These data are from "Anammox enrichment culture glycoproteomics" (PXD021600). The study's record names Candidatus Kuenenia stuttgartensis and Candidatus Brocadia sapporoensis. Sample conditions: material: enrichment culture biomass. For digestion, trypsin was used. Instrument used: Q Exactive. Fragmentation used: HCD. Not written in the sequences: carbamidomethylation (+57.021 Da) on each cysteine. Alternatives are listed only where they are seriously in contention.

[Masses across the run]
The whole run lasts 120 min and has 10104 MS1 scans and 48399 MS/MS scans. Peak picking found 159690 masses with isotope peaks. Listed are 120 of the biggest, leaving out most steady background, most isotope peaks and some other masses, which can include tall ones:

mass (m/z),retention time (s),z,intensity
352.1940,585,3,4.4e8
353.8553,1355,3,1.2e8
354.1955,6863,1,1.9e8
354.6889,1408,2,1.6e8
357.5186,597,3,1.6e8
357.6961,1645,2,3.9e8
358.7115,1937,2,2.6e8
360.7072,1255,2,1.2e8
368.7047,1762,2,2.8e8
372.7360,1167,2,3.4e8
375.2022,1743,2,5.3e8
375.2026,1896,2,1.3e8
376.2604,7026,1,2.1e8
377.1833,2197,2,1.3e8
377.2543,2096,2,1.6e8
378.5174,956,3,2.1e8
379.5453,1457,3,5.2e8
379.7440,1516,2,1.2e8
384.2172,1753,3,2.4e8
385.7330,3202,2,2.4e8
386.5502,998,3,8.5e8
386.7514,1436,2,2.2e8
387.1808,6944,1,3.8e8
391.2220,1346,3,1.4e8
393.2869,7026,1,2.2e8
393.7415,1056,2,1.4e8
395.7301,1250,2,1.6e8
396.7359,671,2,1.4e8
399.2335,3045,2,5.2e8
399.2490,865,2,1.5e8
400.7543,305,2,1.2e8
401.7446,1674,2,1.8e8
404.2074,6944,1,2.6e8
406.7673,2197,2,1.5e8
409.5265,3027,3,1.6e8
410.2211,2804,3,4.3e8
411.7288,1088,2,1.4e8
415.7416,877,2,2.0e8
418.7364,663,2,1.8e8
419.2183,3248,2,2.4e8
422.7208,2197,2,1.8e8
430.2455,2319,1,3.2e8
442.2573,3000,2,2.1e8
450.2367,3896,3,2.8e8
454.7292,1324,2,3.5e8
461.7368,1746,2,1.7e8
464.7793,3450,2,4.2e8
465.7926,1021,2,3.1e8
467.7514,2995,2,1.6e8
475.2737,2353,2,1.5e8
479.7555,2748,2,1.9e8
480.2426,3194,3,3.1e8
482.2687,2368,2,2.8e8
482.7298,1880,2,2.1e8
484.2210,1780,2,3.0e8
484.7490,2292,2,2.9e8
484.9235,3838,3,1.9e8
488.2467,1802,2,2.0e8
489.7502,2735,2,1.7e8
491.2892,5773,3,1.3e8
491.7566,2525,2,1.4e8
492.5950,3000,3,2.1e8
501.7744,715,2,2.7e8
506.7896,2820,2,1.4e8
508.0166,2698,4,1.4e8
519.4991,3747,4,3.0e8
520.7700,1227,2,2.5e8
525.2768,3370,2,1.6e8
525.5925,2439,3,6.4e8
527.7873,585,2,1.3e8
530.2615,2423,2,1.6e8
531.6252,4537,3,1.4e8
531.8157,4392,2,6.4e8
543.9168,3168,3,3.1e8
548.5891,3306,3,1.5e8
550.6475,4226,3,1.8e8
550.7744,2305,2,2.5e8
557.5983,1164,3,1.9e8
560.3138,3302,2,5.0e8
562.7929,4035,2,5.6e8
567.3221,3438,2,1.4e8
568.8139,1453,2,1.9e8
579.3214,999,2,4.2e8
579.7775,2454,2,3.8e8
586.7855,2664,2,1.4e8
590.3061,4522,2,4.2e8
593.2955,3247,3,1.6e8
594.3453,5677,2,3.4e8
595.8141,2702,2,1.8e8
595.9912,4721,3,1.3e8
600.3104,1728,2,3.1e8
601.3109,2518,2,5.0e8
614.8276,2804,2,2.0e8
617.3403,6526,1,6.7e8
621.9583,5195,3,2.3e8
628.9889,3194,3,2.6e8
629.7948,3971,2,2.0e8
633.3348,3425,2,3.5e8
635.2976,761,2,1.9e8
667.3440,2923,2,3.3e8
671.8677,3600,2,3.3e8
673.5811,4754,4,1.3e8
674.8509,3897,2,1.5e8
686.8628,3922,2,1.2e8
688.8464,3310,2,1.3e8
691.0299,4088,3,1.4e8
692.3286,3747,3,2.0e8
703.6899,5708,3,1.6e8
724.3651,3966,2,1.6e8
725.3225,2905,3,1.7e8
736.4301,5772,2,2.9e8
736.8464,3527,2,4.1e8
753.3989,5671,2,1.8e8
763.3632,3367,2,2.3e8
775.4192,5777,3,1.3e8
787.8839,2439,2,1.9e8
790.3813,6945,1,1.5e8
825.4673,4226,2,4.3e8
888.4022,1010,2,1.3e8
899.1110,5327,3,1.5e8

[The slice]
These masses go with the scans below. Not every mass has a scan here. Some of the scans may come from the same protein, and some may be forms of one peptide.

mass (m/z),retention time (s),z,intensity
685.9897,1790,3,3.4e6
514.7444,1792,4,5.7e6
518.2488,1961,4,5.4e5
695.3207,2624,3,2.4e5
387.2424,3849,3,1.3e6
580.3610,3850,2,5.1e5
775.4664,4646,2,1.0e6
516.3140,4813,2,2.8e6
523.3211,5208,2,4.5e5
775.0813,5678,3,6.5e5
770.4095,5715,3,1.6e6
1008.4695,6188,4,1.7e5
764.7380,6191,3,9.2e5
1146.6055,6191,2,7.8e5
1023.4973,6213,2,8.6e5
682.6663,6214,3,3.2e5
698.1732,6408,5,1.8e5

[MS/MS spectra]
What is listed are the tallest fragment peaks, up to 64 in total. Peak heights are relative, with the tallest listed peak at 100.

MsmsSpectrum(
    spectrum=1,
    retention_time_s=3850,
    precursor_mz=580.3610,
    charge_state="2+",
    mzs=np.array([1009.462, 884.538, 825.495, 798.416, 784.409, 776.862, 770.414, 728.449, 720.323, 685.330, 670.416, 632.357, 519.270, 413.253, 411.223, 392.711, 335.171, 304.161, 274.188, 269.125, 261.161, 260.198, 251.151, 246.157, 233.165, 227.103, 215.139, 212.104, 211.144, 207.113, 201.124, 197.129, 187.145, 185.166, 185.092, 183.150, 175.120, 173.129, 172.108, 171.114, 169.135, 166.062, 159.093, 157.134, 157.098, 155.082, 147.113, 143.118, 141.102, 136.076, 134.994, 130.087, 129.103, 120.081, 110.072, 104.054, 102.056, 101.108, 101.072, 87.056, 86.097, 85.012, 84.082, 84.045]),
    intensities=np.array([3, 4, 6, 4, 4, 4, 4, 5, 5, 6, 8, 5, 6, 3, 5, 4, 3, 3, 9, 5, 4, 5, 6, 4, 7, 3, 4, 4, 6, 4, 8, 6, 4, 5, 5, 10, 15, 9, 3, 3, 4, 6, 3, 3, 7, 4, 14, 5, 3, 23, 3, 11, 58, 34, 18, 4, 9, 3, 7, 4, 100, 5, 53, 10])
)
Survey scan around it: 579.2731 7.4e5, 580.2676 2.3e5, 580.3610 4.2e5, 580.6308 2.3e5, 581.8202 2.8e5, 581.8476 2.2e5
Annotation:
  84.05 Imm-E-H2O
  84.08 Imm-K-NH3
  86.10 Imm-L/I
  101.11 a1
  102.06 Imm-E
  120.08 Imm-F
  129.10 y1-H2O
  130.09 y1-NH3
  147.11 y1
  260.20 y2
  411.22 int(PLAE)
  670.42 y6
  884.54 y8
Putative peptide: KFTLPLAELK (confidence 90%)
From: Calcium binding protein (KsCSTR_19040, Q1Q2E2, Kuenenia stuttgartiensis)

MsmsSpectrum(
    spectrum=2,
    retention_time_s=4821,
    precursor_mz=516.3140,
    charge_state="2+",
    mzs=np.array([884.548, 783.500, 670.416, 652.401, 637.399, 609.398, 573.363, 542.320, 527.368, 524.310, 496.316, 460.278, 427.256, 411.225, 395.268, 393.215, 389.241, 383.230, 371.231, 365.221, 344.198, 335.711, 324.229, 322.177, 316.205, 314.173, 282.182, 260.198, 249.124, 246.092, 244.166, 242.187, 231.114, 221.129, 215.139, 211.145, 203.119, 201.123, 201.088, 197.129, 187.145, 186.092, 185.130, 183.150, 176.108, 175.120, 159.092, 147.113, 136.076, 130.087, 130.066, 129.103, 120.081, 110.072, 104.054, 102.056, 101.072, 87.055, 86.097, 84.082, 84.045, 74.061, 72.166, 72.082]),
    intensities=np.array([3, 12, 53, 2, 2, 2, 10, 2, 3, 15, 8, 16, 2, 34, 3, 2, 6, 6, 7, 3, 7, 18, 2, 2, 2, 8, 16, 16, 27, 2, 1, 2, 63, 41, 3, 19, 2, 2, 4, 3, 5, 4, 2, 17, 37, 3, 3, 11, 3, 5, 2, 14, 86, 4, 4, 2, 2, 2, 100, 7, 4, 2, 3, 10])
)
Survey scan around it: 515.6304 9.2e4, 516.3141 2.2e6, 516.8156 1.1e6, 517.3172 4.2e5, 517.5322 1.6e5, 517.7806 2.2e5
Relative to scan 1, this peptide measures about 128.09 Da lighter. Shared peaks include scan 1's y1, y2, y6 and y8.
Annotation:
  74.06 Imm-T
  84.05 Imm-E-H2O
  84.08 Imm-K-NH3
  86.10 Imm-L/I
  102.06 Imm-E
  120.08 Imm-F
  129.10 y1-H2O
  130.09 y1-NH3
  147.11 y1
  183.15 int(LP-CO)
  185.13 int(LA)
  187.15 int(TL-CO)
  197.13 int(TL-H2O)
  201.09 int(AE)
  211.15 int(LP)
  215.14 int(TL)
  221.13 a2
  231.11 b2-H2O
  242.19 y2-H2O
  249.12 b2
  260.20 y2
  282.18 int(PLA)
  314.17 int(LAE)
  324.23 int(LPL)
  335.71 y6++
  344.20 b3-H2O
  371.23 y3-H2O
  389.24 y3
  395.27 int(LPLA)
  411.23 int(PLAE)
  427.26 int(LAEL)
  460.28 y4
  524.31 int(PLAEL)
  573.36 y5
  652.40 y6-H2O
  670.42 y6
  783.50 y7
  884.55 y8
Putative peptide: FTLPLAELK (confidence 99%)
From: Calcium binding protein (KsCSTR_19040, Q1Q2E2, Kuenenia stuttgartiensis)

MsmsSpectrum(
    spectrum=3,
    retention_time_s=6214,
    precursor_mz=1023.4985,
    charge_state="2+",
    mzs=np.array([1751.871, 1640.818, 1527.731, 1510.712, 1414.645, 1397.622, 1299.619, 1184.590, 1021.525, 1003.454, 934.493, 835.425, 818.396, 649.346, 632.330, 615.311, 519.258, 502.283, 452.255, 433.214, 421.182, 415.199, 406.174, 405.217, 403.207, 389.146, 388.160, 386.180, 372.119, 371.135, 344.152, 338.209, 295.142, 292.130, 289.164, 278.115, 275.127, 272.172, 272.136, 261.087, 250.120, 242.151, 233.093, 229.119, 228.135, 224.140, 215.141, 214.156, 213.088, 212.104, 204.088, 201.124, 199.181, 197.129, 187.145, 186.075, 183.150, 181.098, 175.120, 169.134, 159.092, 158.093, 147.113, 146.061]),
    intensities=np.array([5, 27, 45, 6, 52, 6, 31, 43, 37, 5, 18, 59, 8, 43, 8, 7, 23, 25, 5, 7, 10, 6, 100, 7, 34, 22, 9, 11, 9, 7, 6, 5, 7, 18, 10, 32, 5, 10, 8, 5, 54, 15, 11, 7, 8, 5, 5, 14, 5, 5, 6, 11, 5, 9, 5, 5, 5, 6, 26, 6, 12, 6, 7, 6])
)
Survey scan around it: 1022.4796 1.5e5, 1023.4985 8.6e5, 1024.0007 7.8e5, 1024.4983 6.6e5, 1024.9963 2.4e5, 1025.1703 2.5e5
Annotation:
  158.09 y1-NH3
  159.09 Imm-W
  175.12 y1
  201.12 int(LD-CO)
  214.16 int(QL-CO)
  229.12 int(LD)
  242.15 int(QL)
  250.12 a2
  261.09 b2-NH3
  272.14 y2-NH3
  278.12 b2
  289.16 y2
  292.13 int(YQ)
  386.18 y3-NH3
  388.16 b3-H2O
  389.15 b3-NH3
  403.21 y3
  405.22 int(YQL)
  406.17 b3
  519.26 b4
  615.31 b5-NH3
  649.35 y5
  818.40 y6-NH3
  835.43 y6
  934.49 y7
  1021.53 y8
  1184.59 y9
  1299.62 y10
  1414.65 y11
  1510.71 y12-NH3
  1527.73 y12
  1640.82 y13
Putative peptide: NYQLLDDYSVWFVNNR (confidence 99%)
From: Calcium binding protein (KsCSTR_19040, Q1Q2E2, Kuenenia stuttgartiensis)

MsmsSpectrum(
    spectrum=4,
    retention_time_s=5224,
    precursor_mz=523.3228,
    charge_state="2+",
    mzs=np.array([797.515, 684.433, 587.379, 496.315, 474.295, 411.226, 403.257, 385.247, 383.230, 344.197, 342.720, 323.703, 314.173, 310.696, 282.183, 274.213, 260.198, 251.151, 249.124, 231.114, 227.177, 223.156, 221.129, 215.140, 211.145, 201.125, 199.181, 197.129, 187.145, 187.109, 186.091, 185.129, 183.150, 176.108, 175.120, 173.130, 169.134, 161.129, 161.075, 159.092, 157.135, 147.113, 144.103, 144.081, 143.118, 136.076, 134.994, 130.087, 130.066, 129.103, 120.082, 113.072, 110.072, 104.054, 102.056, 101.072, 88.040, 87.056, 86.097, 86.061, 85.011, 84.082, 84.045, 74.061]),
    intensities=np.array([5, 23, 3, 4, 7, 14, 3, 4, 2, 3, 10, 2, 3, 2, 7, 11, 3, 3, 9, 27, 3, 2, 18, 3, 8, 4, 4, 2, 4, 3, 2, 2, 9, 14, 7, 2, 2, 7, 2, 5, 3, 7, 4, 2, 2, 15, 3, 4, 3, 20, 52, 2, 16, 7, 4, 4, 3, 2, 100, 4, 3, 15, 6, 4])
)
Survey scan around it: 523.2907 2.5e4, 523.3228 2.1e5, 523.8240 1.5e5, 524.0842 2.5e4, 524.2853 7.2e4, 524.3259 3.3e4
Against scan 2, this peptide measures about 14.02 Da heavier. Recurring here: scan 2's b2, y1 and y2. Moved by the same mass, divided by the ion's charge: that scan's y3 to 403.26, y4 to 474.30, y5 to 587.38, y6 to 684.43, y6++ to 342.72.
Annotation:
  74.06 Imm-T
  84.08 Imm-K-NH3
  86.10 Imm-L/I
  120.08 Imm-F
  129.10 y1-H2O
  130.09 y1-NH3
  147.11 y1
  157.14 int(LA-CO)
  183.15 int(LP-CO)
  185.13 int(LA)
  187.15 int(TL-CO)
  197.13 int(TL-H2O)
  211.15 int(LP)
  215.14 int(TL)
  221.13 a2
  231.11 b2-H2O
  249.12 b2
  260.20 y2
  282.18 int(PLA)
  342.72 y6++
  344.20 b3-H2O
  385.25 y3-H2O
  403.26 y3
  474.30 y4
  587.38 y5
  684.43 y6
  797.52 y7
Putative peptide: FTLPLAE[Methyl]LK (confidence 80%)
From: Calcium binding protein (KsCSTR_19040, Q1Q2E2, Kuenenia stuttgartiensis), if the peptide is right

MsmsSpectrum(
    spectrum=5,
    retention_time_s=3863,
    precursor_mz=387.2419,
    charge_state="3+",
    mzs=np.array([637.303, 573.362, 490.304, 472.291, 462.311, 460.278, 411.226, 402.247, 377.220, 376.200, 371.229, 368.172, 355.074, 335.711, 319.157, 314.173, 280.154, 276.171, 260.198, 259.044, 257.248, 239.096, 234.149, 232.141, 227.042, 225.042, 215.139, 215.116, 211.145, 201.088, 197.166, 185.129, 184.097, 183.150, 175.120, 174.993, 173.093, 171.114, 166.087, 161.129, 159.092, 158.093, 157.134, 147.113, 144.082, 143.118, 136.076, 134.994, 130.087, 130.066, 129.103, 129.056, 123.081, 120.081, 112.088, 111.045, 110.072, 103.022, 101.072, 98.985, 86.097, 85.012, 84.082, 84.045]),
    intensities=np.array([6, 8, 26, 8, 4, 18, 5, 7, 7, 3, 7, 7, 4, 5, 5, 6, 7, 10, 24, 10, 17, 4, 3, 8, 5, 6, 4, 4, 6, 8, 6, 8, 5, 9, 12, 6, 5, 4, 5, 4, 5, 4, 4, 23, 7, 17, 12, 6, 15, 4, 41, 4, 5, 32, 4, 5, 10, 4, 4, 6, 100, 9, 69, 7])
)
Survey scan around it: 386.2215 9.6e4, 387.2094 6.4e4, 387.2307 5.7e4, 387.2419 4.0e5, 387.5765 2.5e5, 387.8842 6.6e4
Compared with scan 2, the neutral mass is about 128.09 Da heavier. The peaks in common include scan 2's y1, y2, y4, y5 and y6++. Moved by the same mass: that scan's b2 to 377.22 (b3 here).
Annotation:
  84.05 Imm-E-H2O
  84.08 Imm-K-NH3
  86.10 Imm-L/I
  120.08 Imm-F
  129.10 y1-H2O
  130.09 y1-NH3
  147.11 y1
  157.13 int(LA-CO)
  173.09 int(AE-CO)
  183.15 int(LP-CO)
  185.13 int(LA)
  201.09 int(AE)
  211.15 int(LP)
  215.14 int(TL)
  260.20 y2
  276.17 b2
  314.17 int(LAE)
  335.71 y6++
  371.23 y3-H2O
  377.22 b3
  411.23 int(PLAE)
  460.28 y4
  462.31 a4
  472.29 b4-H2O
  490.30 b4
  573.36 y5
Putative peptide: KFTLPLAELK (confidence 99%)
From: Calcium binding protein (KsCSTR_19040, Q1Q2E2, Kuenenia stuttgartiensis)

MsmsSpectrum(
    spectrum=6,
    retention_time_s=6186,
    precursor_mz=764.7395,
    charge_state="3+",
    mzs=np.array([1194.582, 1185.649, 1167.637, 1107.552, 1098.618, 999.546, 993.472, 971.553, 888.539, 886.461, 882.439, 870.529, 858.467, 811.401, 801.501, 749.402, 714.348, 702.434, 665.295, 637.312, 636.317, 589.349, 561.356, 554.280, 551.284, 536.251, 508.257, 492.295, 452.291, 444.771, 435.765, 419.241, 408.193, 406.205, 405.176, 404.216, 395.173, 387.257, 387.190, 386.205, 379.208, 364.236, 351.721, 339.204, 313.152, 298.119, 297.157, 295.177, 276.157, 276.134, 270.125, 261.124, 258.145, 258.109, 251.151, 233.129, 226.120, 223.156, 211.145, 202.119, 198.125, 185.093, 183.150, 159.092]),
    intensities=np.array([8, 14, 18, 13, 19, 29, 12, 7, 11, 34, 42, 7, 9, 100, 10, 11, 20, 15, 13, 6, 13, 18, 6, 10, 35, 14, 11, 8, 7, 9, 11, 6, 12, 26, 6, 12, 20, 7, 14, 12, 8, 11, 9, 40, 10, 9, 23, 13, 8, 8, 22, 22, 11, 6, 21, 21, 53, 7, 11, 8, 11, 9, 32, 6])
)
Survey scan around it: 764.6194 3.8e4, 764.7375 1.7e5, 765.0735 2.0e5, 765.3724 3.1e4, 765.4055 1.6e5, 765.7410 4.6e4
Annotation:
  159.09 Imm-W
  183.15 int(PI-CO)
  185.09 int(SP)
  198.13 int(PQ-CO)
  211.15 int(PI)
  223.16 int(LH-CO)
  226.12 int(PQ)
  233.13 int(PY-CO)
  251.15 int(LH)
  258.11 int(QE)
  258.15 y2-H2O
  261.12 int(PY)
  270.13 a2
  276.13 int(FQ)
  276.16 y2
  297.16 int(PQA)
  298.12 b2
  313.15 int(SPQ)
  339.20 int(PIQ)
  364.24 int(LHL)
  379.21 int(QLH)
  386.21 y3-H2O
  387.19 y3-NH3
  395.17 b3
  404.22 y3
  405.18 int(FQE)
  406.21 y6++
  408.19 int(PYF)
  452.29 int(PIQL)
  492.30 int(IQLH)
  508.26 b4
  536.25 int(PYFQ)
  551.28 y4
  554.28 y9++
  589.35 int(PIQLH)
  636.32 b5
  665.30 int(PYFQE)
  702.43 int(PIQLHL)
  714.35 y5
  749.40 b6
  811.40 y6
  858.47 a7
  882.44 y7
  886.46 b7
  971.55 a8
  993.47 y8-NH3
  999.55 b8
  1098.62 b9
  1107.55 y9
  1167.64 b10-H2O
  1185.65 b10
  1194.58 y10
Putative peptide: [Gln->pyro-Glu]-QWPIQLHLVSPQAPYFQEK (confidence 90%)
From: 4Fe-4S ferredoxin (KsCSTR_40350, Q1Q7P0, Kuenenia stuttgartiensis)

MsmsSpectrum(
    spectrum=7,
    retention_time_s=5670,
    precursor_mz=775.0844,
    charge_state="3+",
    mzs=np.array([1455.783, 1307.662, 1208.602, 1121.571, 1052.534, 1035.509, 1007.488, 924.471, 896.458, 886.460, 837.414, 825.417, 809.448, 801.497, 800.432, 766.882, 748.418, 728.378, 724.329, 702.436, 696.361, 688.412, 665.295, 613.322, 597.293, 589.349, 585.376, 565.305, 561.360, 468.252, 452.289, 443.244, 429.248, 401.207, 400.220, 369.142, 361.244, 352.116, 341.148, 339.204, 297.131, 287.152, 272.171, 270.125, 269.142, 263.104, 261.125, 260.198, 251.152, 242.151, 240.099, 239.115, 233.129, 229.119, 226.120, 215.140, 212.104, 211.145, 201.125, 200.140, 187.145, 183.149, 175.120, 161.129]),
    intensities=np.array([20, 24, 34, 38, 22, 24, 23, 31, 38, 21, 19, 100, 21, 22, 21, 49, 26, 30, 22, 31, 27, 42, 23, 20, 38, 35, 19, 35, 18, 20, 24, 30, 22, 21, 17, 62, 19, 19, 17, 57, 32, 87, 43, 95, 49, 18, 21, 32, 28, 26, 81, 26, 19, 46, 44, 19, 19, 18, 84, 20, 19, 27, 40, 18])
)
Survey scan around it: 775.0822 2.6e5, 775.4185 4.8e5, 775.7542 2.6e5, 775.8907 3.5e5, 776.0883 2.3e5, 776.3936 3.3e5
Annotation:
  287.15 a2
  339.20 int(PIQ)
  400.22 y3-H2O
  401.21 y3-NH3
  443.24 b7-H2O++
  452.29 int(PIQL)
  565.31 y4
  589.35 int(PIQLH)
  702.44 int(PIQLHL)
  748.42 b6-H2O
  825.42 y6
  886.46 b7-NH3
  896.46 y7
  1007.49 y8-NH3
  1121.57 y9
  1208.60 y10
  1307.66 y11
Putative peptide: QWPIQLHLVSPQAPYFQE[Methyl]K (confidence 20%); alternatively QWPIQLHLVSPQAPYFQEK[Methyl] (confidence 15%)
The doubt is over which residue is modified.
From: 4Fe-4S ferredoxin (KsCSTR_40350, Q1Q7P0, Kuenenia stuttgartiensis), if the peptide is right

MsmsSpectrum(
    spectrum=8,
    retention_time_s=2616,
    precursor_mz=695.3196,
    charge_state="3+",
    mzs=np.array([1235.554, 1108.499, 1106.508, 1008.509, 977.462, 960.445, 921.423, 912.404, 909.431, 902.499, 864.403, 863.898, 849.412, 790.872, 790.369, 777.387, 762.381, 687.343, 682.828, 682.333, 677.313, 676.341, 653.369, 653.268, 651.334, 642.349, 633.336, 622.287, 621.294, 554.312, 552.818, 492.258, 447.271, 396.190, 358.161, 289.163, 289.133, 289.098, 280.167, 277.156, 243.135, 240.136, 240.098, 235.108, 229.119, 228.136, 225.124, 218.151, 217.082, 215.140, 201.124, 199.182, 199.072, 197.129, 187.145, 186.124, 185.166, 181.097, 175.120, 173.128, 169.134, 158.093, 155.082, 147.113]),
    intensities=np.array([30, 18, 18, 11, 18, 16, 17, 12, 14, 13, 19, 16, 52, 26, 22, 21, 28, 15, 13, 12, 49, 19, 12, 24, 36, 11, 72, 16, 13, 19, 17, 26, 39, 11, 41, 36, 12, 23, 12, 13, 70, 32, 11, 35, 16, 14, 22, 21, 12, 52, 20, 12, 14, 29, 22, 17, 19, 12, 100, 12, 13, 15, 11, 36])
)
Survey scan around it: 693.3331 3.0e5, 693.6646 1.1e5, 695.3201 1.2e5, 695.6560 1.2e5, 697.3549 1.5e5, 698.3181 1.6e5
Annotation:
  158.09 y1-NH3
  175.12 y1
  186.12 int(GK)
  199.07 int(SE-H2O)
  201.12 int(ID-CO)
  215.14 a2
  217.08 int(SE)
  225.12 b2-H2O
  229.12 int(ID)
  235.11 int(FS)
  243.14 b2
  358.16 b3
  447.27 y4
  633.34 y6
  682.33 y12++
  762.38 y7
  790.37 y14++
  790.87 y14++ 13C
  849.41 b7
  863.90 y15++
  864.40 y15++ 13C
  912.40 y16-H2O++
  921.42 y16++
  960.45 b8-H2O
  977.46 y9
  1106.51 y10
  1235.55 b10
Putative peptide: [Formyl]-TIDFSEKEEQSEGESGKR (confidence 85%)
From: 4Fe-4S ferredoxin (KsCSTR_40350, Q1Q7P0, Kuenenia stuttgartiensis)

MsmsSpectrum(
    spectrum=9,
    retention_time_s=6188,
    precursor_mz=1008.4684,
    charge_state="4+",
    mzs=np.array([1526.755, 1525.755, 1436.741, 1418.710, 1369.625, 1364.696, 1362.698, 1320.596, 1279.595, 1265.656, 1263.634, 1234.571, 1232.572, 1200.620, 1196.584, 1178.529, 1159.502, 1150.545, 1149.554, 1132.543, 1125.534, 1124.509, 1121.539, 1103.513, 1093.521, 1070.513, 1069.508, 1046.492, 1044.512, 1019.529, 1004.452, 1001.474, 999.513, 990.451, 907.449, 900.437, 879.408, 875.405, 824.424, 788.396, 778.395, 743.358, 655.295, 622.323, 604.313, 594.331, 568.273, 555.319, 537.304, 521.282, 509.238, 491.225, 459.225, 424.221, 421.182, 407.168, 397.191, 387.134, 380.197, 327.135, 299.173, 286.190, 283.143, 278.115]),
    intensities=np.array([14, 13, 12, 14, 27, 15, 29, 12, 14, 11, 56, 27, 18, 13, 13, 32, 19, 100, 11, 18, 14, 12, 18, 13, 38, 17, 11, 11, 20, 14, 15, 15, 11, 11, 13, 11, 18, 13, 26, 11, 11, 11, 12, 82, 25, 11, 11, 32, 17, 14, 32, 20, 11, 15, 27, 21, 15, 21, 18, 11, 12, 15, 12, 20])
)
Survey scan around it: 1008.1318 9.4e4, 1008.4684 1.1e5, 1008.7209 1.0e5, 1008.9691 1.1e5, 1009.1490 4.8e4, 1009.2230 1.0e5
Annotation:
  327.14 int(YY)
  380.20 b3
  387.13 int(PCE)
  491.23 b4-H2O
  509.24 b4
  568.27 y4
  594.33 a5
  604.31 b5-H2O
  622.32 b5
  824.42 y6
  879.41 b7
  900.44 y15-H2O++
  990.45 b8-H2O
  1093.52 y9
  1103.51 b9-H2O
  1121.54 b9
  1124.51 y18++
  1132.54 y10-H2O
  1150.55 y10
  1263.63 y11
  1279.60 b11
  1362.70 y12
  1525.76 y13
  1526.76 y13 13C
Putative peptide: EHIELPCELTGIEDFDWEEYYVIGPGDQKEYEK (confidence 90%)
From: Calcium binding protein (KsCSTR_19040, Q1Q2E2, Kuenenia stuttgartiensis)

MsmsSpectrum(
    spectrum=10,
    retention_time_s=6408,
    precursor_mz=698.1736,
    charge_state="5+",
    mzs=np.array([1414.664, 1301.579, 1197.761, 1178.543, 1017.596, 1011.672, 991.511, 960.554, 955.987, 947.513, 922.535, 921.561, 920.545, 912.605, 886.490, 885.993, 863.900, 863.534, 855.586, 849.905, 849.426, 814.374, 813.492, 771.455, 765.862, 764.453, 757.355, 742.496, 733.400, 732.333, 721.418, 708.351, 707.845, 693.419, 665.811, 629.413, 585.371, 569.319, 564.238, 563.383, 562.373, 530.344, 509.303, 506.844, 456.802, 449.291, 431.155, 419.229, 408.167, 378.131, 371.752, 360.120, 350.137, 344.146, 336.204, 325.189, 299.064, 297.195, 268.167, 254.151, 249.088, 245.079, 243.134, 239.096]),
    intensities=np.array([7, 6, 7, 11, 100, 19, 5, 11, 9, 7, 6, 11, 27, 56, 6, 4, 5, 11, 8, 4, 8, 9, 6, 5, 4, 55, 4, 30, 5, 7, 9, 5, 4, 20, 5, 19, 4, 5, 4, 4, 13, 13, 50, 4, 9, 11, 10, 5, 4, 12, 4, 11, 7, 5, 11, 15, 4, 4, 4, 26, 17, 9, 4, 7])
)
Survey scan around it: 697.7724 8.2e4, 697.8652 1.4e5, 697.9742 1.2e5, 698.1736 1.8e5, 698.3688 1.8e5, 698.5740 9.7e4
Annotation:
  344.15 int(EVD)
  371.75 y6++
  456.80 y8++
  530.34 y4
  564.24 int(PSYTD)
  629.41 y5
  665.81 b11++
  721.42 y12++
  742.50 y6
  757.36 b13-NH3++
  765.86 b13++
  849.43 b15-NH3++
  855.59 y7
  885.99 y15++
  886.49 y15++ 13C
  912.61 y8
  1011.67 y9
  1197.76 y10
Putative peptide: TKPSYTDKYDMLSLATEVDEWVGILVNLKR isolated at M+2 (confidence 90%)
From: Calcium binding protein (KsCSTR_19040, Q1Q2E2, Kuenenia stuttgartiensis)

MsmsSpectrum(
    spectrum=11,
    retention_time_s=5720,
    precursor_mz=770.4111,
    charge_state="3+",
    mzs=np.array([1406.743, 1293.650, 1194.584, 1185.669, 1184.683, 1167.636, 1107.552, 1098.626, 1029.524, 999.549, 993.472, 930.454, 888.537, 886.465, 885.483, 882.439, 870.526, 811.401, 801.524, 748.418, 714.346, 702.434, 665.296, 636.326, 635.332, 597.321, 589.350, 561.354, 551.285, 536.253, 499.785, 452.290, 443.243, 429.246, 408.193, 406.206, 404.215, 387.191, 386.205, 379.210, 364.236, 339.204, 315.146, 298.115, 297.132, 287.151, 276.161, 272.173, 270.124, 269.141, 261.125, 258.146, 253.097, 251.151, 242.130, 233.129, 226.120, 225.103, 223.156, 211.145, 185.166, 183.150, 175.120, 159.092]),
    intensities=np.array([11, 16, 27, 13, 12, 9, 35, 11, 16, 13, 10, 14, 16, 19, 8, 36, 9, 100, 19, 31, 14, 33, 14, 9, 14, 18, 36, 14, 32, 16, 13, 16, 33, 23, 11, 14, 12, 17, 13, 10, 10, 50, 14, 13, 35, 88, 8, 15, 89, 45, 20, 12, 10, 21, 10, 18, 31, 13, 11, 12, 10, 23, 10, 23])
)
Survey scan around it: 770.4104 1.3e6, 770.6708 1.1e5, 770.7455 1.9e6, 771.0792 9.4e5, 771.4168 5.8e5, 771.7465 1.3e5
Relative to scan 6, the neutral mass is about 17.01 Da heavier. The peaks in common include scan 6's y3, y4, y5, y6, y6++, y7, y9 and y10.
Annotation:
  159.09 Imm-W
  183.15 int(PI-CO)
  211.15 int(PI)
  223.16 int(LH-CO)
  226.12 int(PQ)
  233.13 int(PY-CO)
  251.15 int(LH)
  258.15 y2-H2O
  261.13 int(PY)
  287.15 a2
  297.13 b2-H2O
  315.15 b2
  339.20 int(PIQ)
  364.24 int(LHL)
  379.21 int(QLH)
  386.21 y3-H2O
  387.19 y3-NH3
  404.22 y3
  406.21 y6++
  408.19 int(PYF)
  443.24 b7-H2O++
  452.29 int(PIQL)
  499.79 b8-H2O++
  536.25 int(PYFQ)
  551.29 y4
  589.35 int(PIQLH)
  635.33 b5-H2O
  665.30 int(PYFQE)
  702.43 int(PIQLHL)
  714.35 y5
  748.42 b6-H2O
  811.40 y6
  882.44 y7
  885.48 b7-H2O
  886.47 b7-NH3
  993.47 y8-NH3
  999.55 b8-NH3
  1107.55 y9
  1194.58 y10
  1293.65 y11
  1406.74 y12
Putative peptide: QWPIQLHLVSPQAPYFQEK (confidence 99%)
From: 4Fe-4S ferredoxin (KsCSTR_40350, Q1Q7P0, Kuenenia stuttgartiensis)

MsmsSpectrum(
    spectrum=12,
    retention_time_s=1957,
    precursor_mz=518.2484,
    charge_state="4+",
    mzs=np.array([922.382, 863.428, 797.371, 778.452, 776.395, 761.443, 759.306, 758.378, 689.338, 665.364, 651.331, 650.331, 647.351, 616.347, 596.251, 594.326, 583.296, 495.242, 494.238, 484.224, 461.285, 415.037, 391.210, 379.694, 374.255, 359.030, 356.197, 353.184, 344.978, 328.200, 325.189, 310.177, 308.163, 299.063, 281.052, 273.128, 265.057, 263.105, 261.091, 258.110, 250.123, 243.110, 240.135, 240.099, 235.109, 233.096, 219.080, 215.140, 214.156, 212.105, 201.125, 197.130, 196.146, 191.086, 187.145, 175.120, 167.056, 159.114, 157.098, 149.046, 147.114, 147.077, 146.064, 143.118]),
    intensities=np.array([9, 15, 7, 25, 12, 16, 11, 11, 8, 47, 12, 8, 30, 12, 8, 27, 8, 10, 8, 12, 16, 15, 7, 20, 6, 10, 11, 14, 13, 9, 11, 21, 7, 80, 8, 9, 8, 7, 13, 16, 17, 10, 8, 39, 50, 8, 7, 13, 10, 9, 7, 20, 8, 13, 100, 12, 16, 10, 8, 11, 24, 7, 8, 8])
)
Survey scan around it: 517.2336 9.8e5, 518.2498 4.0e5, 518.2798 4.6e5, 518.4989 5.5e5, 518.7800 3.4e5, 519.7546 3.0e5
Annotation:
  175.12 y1
  187.15 a2
  197.13 b2-H2O
  215.14 b2
  374.26 y3
  379.69 y7-H2O++
  461.29 y4
  647.35 y6
  689.34 y12++
  758.38 y7-H2O
  776.40 y7
  797.37 y14++
  863.43 y8
Putative peptide: TIDFSEKEEQSEGESGK[Methyl]R (confidence 85%)
From: 4Fe-4S ferredoxin (KsCSTR_40350, Q1Q7P0, Kuenenia stuttgartiensis)

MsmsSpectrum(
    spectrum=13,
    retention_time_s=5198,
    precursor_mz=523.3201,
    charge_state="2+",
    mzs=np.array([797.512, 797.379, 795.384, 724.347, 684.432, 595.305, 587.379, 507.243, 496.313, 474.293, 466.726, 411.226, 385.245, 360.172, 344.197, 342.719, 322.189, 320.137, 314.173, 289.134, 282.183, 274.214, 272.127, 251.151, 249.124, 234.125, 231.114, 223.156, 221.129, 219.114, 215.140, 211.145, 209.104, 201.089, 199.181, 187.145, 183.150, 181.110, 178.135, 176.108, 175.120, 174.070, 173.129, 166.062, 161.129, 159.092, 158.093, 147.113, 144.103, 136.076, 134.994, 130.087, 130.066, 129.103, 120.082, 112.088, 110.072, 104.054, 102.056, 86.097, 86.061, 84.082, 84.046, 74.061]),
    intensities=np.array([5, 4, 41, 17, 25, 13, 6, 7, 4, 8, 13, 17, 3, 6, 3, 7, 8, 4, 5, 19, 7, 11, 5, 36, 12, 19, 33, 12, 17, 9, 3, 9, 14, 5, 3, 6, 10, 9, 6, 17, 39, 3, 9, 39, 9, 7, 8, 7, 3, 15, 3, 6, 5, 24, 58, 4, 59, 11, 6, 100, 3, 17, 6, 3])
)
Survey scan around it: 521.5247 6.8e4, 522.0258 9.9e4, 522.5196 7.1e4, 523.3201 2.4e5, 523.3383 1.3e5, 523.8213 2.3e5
Against scan 2, this peptide measures about 14.01 Da heavier. Shared peaks include scan 2's b2 and y1. Shifted by that mass, divided by the ion's charge: scan 2's y4 to 474.29, y5 to 587.38, y6 to 684.43, y6++ to 342.72, y7 to 797.51.
Annotation:
  74.06 Imm-T
  84.08 Imm-K-NH3
  86.10 Imm-L/I
  120.08 Imm-F
  129.10 y1-H2O
  130.09 y1-NH3
  147.11 y1
  221.13 a2
  231.11 b2-H2O
  249.12 b2
  282.18 int(PLA)
  342.72 y6++
  344.20 b3-H2O
  385.25 y3-H2O
  474.29 y4
  587.38 y5
  684.43 y6
  797.51 y7
Putative peptide: FTLPLAE[Methyl]LK (confidence 50%)
From: Calcium binding protein (KsCSTR_19040, Q1Q2E2, Kuenenia stuttgartiensis), if the peptide is right

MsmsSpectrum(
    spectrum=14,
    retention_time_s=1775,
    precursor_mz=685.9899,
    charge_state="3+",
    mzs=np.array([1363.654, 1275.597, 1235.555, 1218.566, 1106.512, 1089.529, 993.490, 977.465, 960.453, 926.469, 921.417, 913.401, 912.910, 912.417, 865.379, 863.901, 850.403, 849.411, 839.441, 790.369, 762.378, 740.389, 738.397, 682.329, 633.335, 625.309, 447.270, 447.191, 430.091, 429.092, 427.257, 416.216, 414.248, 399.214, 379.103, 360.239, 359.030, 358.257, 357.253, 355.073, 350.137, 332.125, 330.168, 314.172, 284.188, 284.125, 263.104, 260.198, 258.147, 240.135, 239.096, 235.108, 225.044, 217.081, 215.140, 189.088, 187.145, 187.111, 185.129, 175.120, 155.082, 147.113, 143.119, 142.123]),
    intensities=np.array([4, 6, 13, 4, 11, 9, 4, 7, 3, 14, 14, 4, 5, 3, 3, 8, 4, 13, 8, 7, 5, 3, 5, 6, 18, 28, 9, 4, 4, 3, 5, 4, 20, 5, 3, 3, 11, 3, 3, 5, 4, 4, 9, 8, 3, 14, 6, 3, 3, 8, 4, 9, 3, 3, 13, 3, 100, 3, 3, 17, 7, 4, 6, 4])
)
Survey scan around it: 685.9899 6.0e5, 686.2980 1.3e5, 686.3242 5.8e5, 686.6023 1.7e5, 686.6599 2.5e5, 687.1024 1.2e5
Against scan 12, this peptide measures about 14.02 Da lighter. Shared peaks include that scan's b2 and y1. Moved by the same mass: that scan's y3 to 360.24, y4 to 447.27, y6 to 633.34, y7 to 762.38, y8 to 849.41.
Annotation:
  175.12 y1
  187.15 a2
  189.09 int(SE-CO)
  215.14 b2
  217.08 int(SE)
  235.11 int(FS)
  240.14 int(EK-H2O)
  258.15 int(EK)
  263.10 int(DF)
  330.17 b3
  332.13 int(DFS-H2O)
  350.14 int(DFS)
  360.24 y3
  447.27 y4
  633.34 y6
  682.33 y12++
  762.38 y7
  790.37 y14++
  849.41 y8
  863.90 y15++
  912.42 y16-H2O++
  912.91 y16-NH3++
  921.42 y16++
  977.47 y9
  1106.51 y10
  1235.56 y11
  1363.65 y12
Putative peptide: TIDFSEKEEQSEGESGKR (confidence 99%)
From: 4Fe-4S ferredoxin (KsCSTR_40350, Q1Q7P0, Kuenenia stuttgartiensis)

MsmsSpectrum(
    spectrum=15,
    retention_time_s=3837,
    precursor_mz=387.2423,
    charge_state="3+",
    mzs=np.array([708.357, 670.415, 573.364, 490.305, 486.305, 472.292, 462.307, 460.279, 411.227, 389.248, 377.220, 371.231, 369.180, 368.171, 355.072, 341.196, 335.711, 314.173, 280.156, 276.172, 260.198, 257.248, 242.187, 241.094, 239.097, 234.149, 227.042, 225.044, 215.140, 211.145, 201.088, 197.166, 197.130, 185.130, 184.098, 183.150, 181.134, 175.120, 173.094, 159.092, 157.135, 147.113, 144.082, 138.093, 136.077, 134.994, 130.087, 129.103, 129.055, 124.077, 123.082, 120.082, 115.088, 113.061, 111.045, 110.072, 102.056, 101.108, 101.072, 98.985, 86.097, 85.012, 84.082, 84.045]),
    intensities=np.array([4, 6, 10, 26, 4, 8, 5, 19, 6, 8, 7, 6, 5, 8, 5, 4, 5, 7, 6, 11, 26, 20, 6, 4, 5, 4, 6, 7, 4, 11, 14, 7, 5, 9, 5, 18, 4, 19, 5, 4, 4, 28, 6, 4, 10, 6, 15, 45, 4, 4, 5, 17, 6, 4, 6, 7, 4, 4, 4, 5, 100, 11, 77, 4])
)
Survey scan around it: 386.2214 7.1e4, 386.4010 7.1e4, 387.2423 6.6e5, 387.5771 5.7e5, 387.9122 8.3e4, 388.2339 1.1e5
The same precursor as scan 5 and at about the same time. The peaks in common include scan 5's b2, b3, b4, y1, y2, y4, y5 and y6++.
Annotation:
  84.05 Imm-E-H2O
  84.08 Imm-K-NH3
  86.10 Imm-L/I
  101.11 a1
  102.06 Imm-E
  120.08 Imm-F
  129.10 y1-H2O
  130.09 y1-NH3
  147.11 y1
  242.19 y2-H2O
  260.20 y2
  276.17 b2
  314.17 int(LAE)
  335.71 y6++
  371.23 y3-H2O
  377.22 b3
  411.23 int(PLAE)
  460.28 y4
  462.31 a4
  472.29 b4-H2O
  490.31 b4
  573.36 y5
  670.42 y6
Putative peptide: KFTLPLAELK (confidence 99%)
From: Calcium binding protein (KsCSTR_19040, Q1Q2E2, Kuenenia stuttgartiensis)

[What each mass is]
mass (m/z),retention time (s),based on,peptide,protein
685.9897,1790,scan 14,TIDFSEKEEQSEGESGKR,4Fe-4S ferredoxin (Q1Q7P0)
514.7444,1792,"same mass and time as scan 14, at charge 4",TIDFSEKEEQSEGESGKR,4Fe-4S ferredoxin (Q1Q7P0)
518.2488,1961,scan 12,TIDFSEKEEQSEGESGK[Methyl]R,4Fe-4S ferredoxin (Q1Q7P0)
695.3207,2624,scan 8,[Formyl]-TIDFSEKEEQSEGESGKR,4Fe-4S ferredoxin (Q1Q7P0)
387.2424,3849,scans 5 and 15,KFTLPLAELK,Calcium binding protein (Q1Q2E2)
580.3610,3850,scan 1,KFTLPLAELK,Calcium binding protein (Q1Q2E2)
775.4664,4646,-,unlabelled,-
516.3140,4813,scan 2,FTLPLAELK,Calcium binding protein (Q1Q2E2)
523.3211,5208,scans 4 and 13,FTLPLAE[Methyl]LK (uncertain),"Calcium binding protein (Q1Q2E2), if the peptide is right"
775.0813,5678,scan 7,QWPIQLHLVSPQAPYFQE[Methyl]K (only a guess),"4Fe-4S ferredoxin (Q1Q7P0), if the peptide is right"
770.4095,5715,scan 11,QWPIQLHLVSPQAPYFQEK,4Fe-4S ferredoxin (Q1Q7P0)
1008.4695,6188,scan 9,EHIELPCELTGIEDFDWEEYYVIGPGDQKEYEK,Calcium binding protein (Q1Q2E2)
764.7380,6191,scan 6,[Gln->pyro-Glu]-QWPIQLHLVSPQAPYFQEK,4Fe-4S ferredoxin (Q1Q7P0)
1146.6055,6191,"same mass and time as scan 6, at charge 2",[Gln->pyro-Glu]-QWPIQLHLVSPQAPYFQEK,4Fe-4S ferredoxin (Q1Q7P0)
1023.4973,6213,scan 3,NYQLLDDYSVWFVNNR,Calcium binding protein (Q1Q2E2)
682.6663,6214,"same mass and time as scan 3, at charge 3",NYQLLDDYSVWFVNNR,Calcium binding protein (Q1Q2E2)
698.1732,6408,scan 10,TKPSYTDKYDMLSLATEVDEWVGILVNLKR isolated at M+2,Calcium binding protein (Q1Q2E2)

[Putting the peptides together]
- Scans 1, 2, 3, 5, 9, 10 and 15: 5 peptides of Calcium binding protein (KsCSTR_19040, Q1Q2E2, Kuenenia stuttgartiensis). These scans cover residues 36-68, 72-101, 107-116 and 124-139 of its 139 residues. Scans 4 and 13 may belong here too.
- Scans 6, 8, 11, 12 and 14: 2 peptides of 4Fe-4S ferredoxin (KsCSTR_40350, Q1Q7P0, Kuenenia stuttgartiensis). These scans cover residues 9-26 and 32-50 of its 153 residues. Scan 7 may belong here too.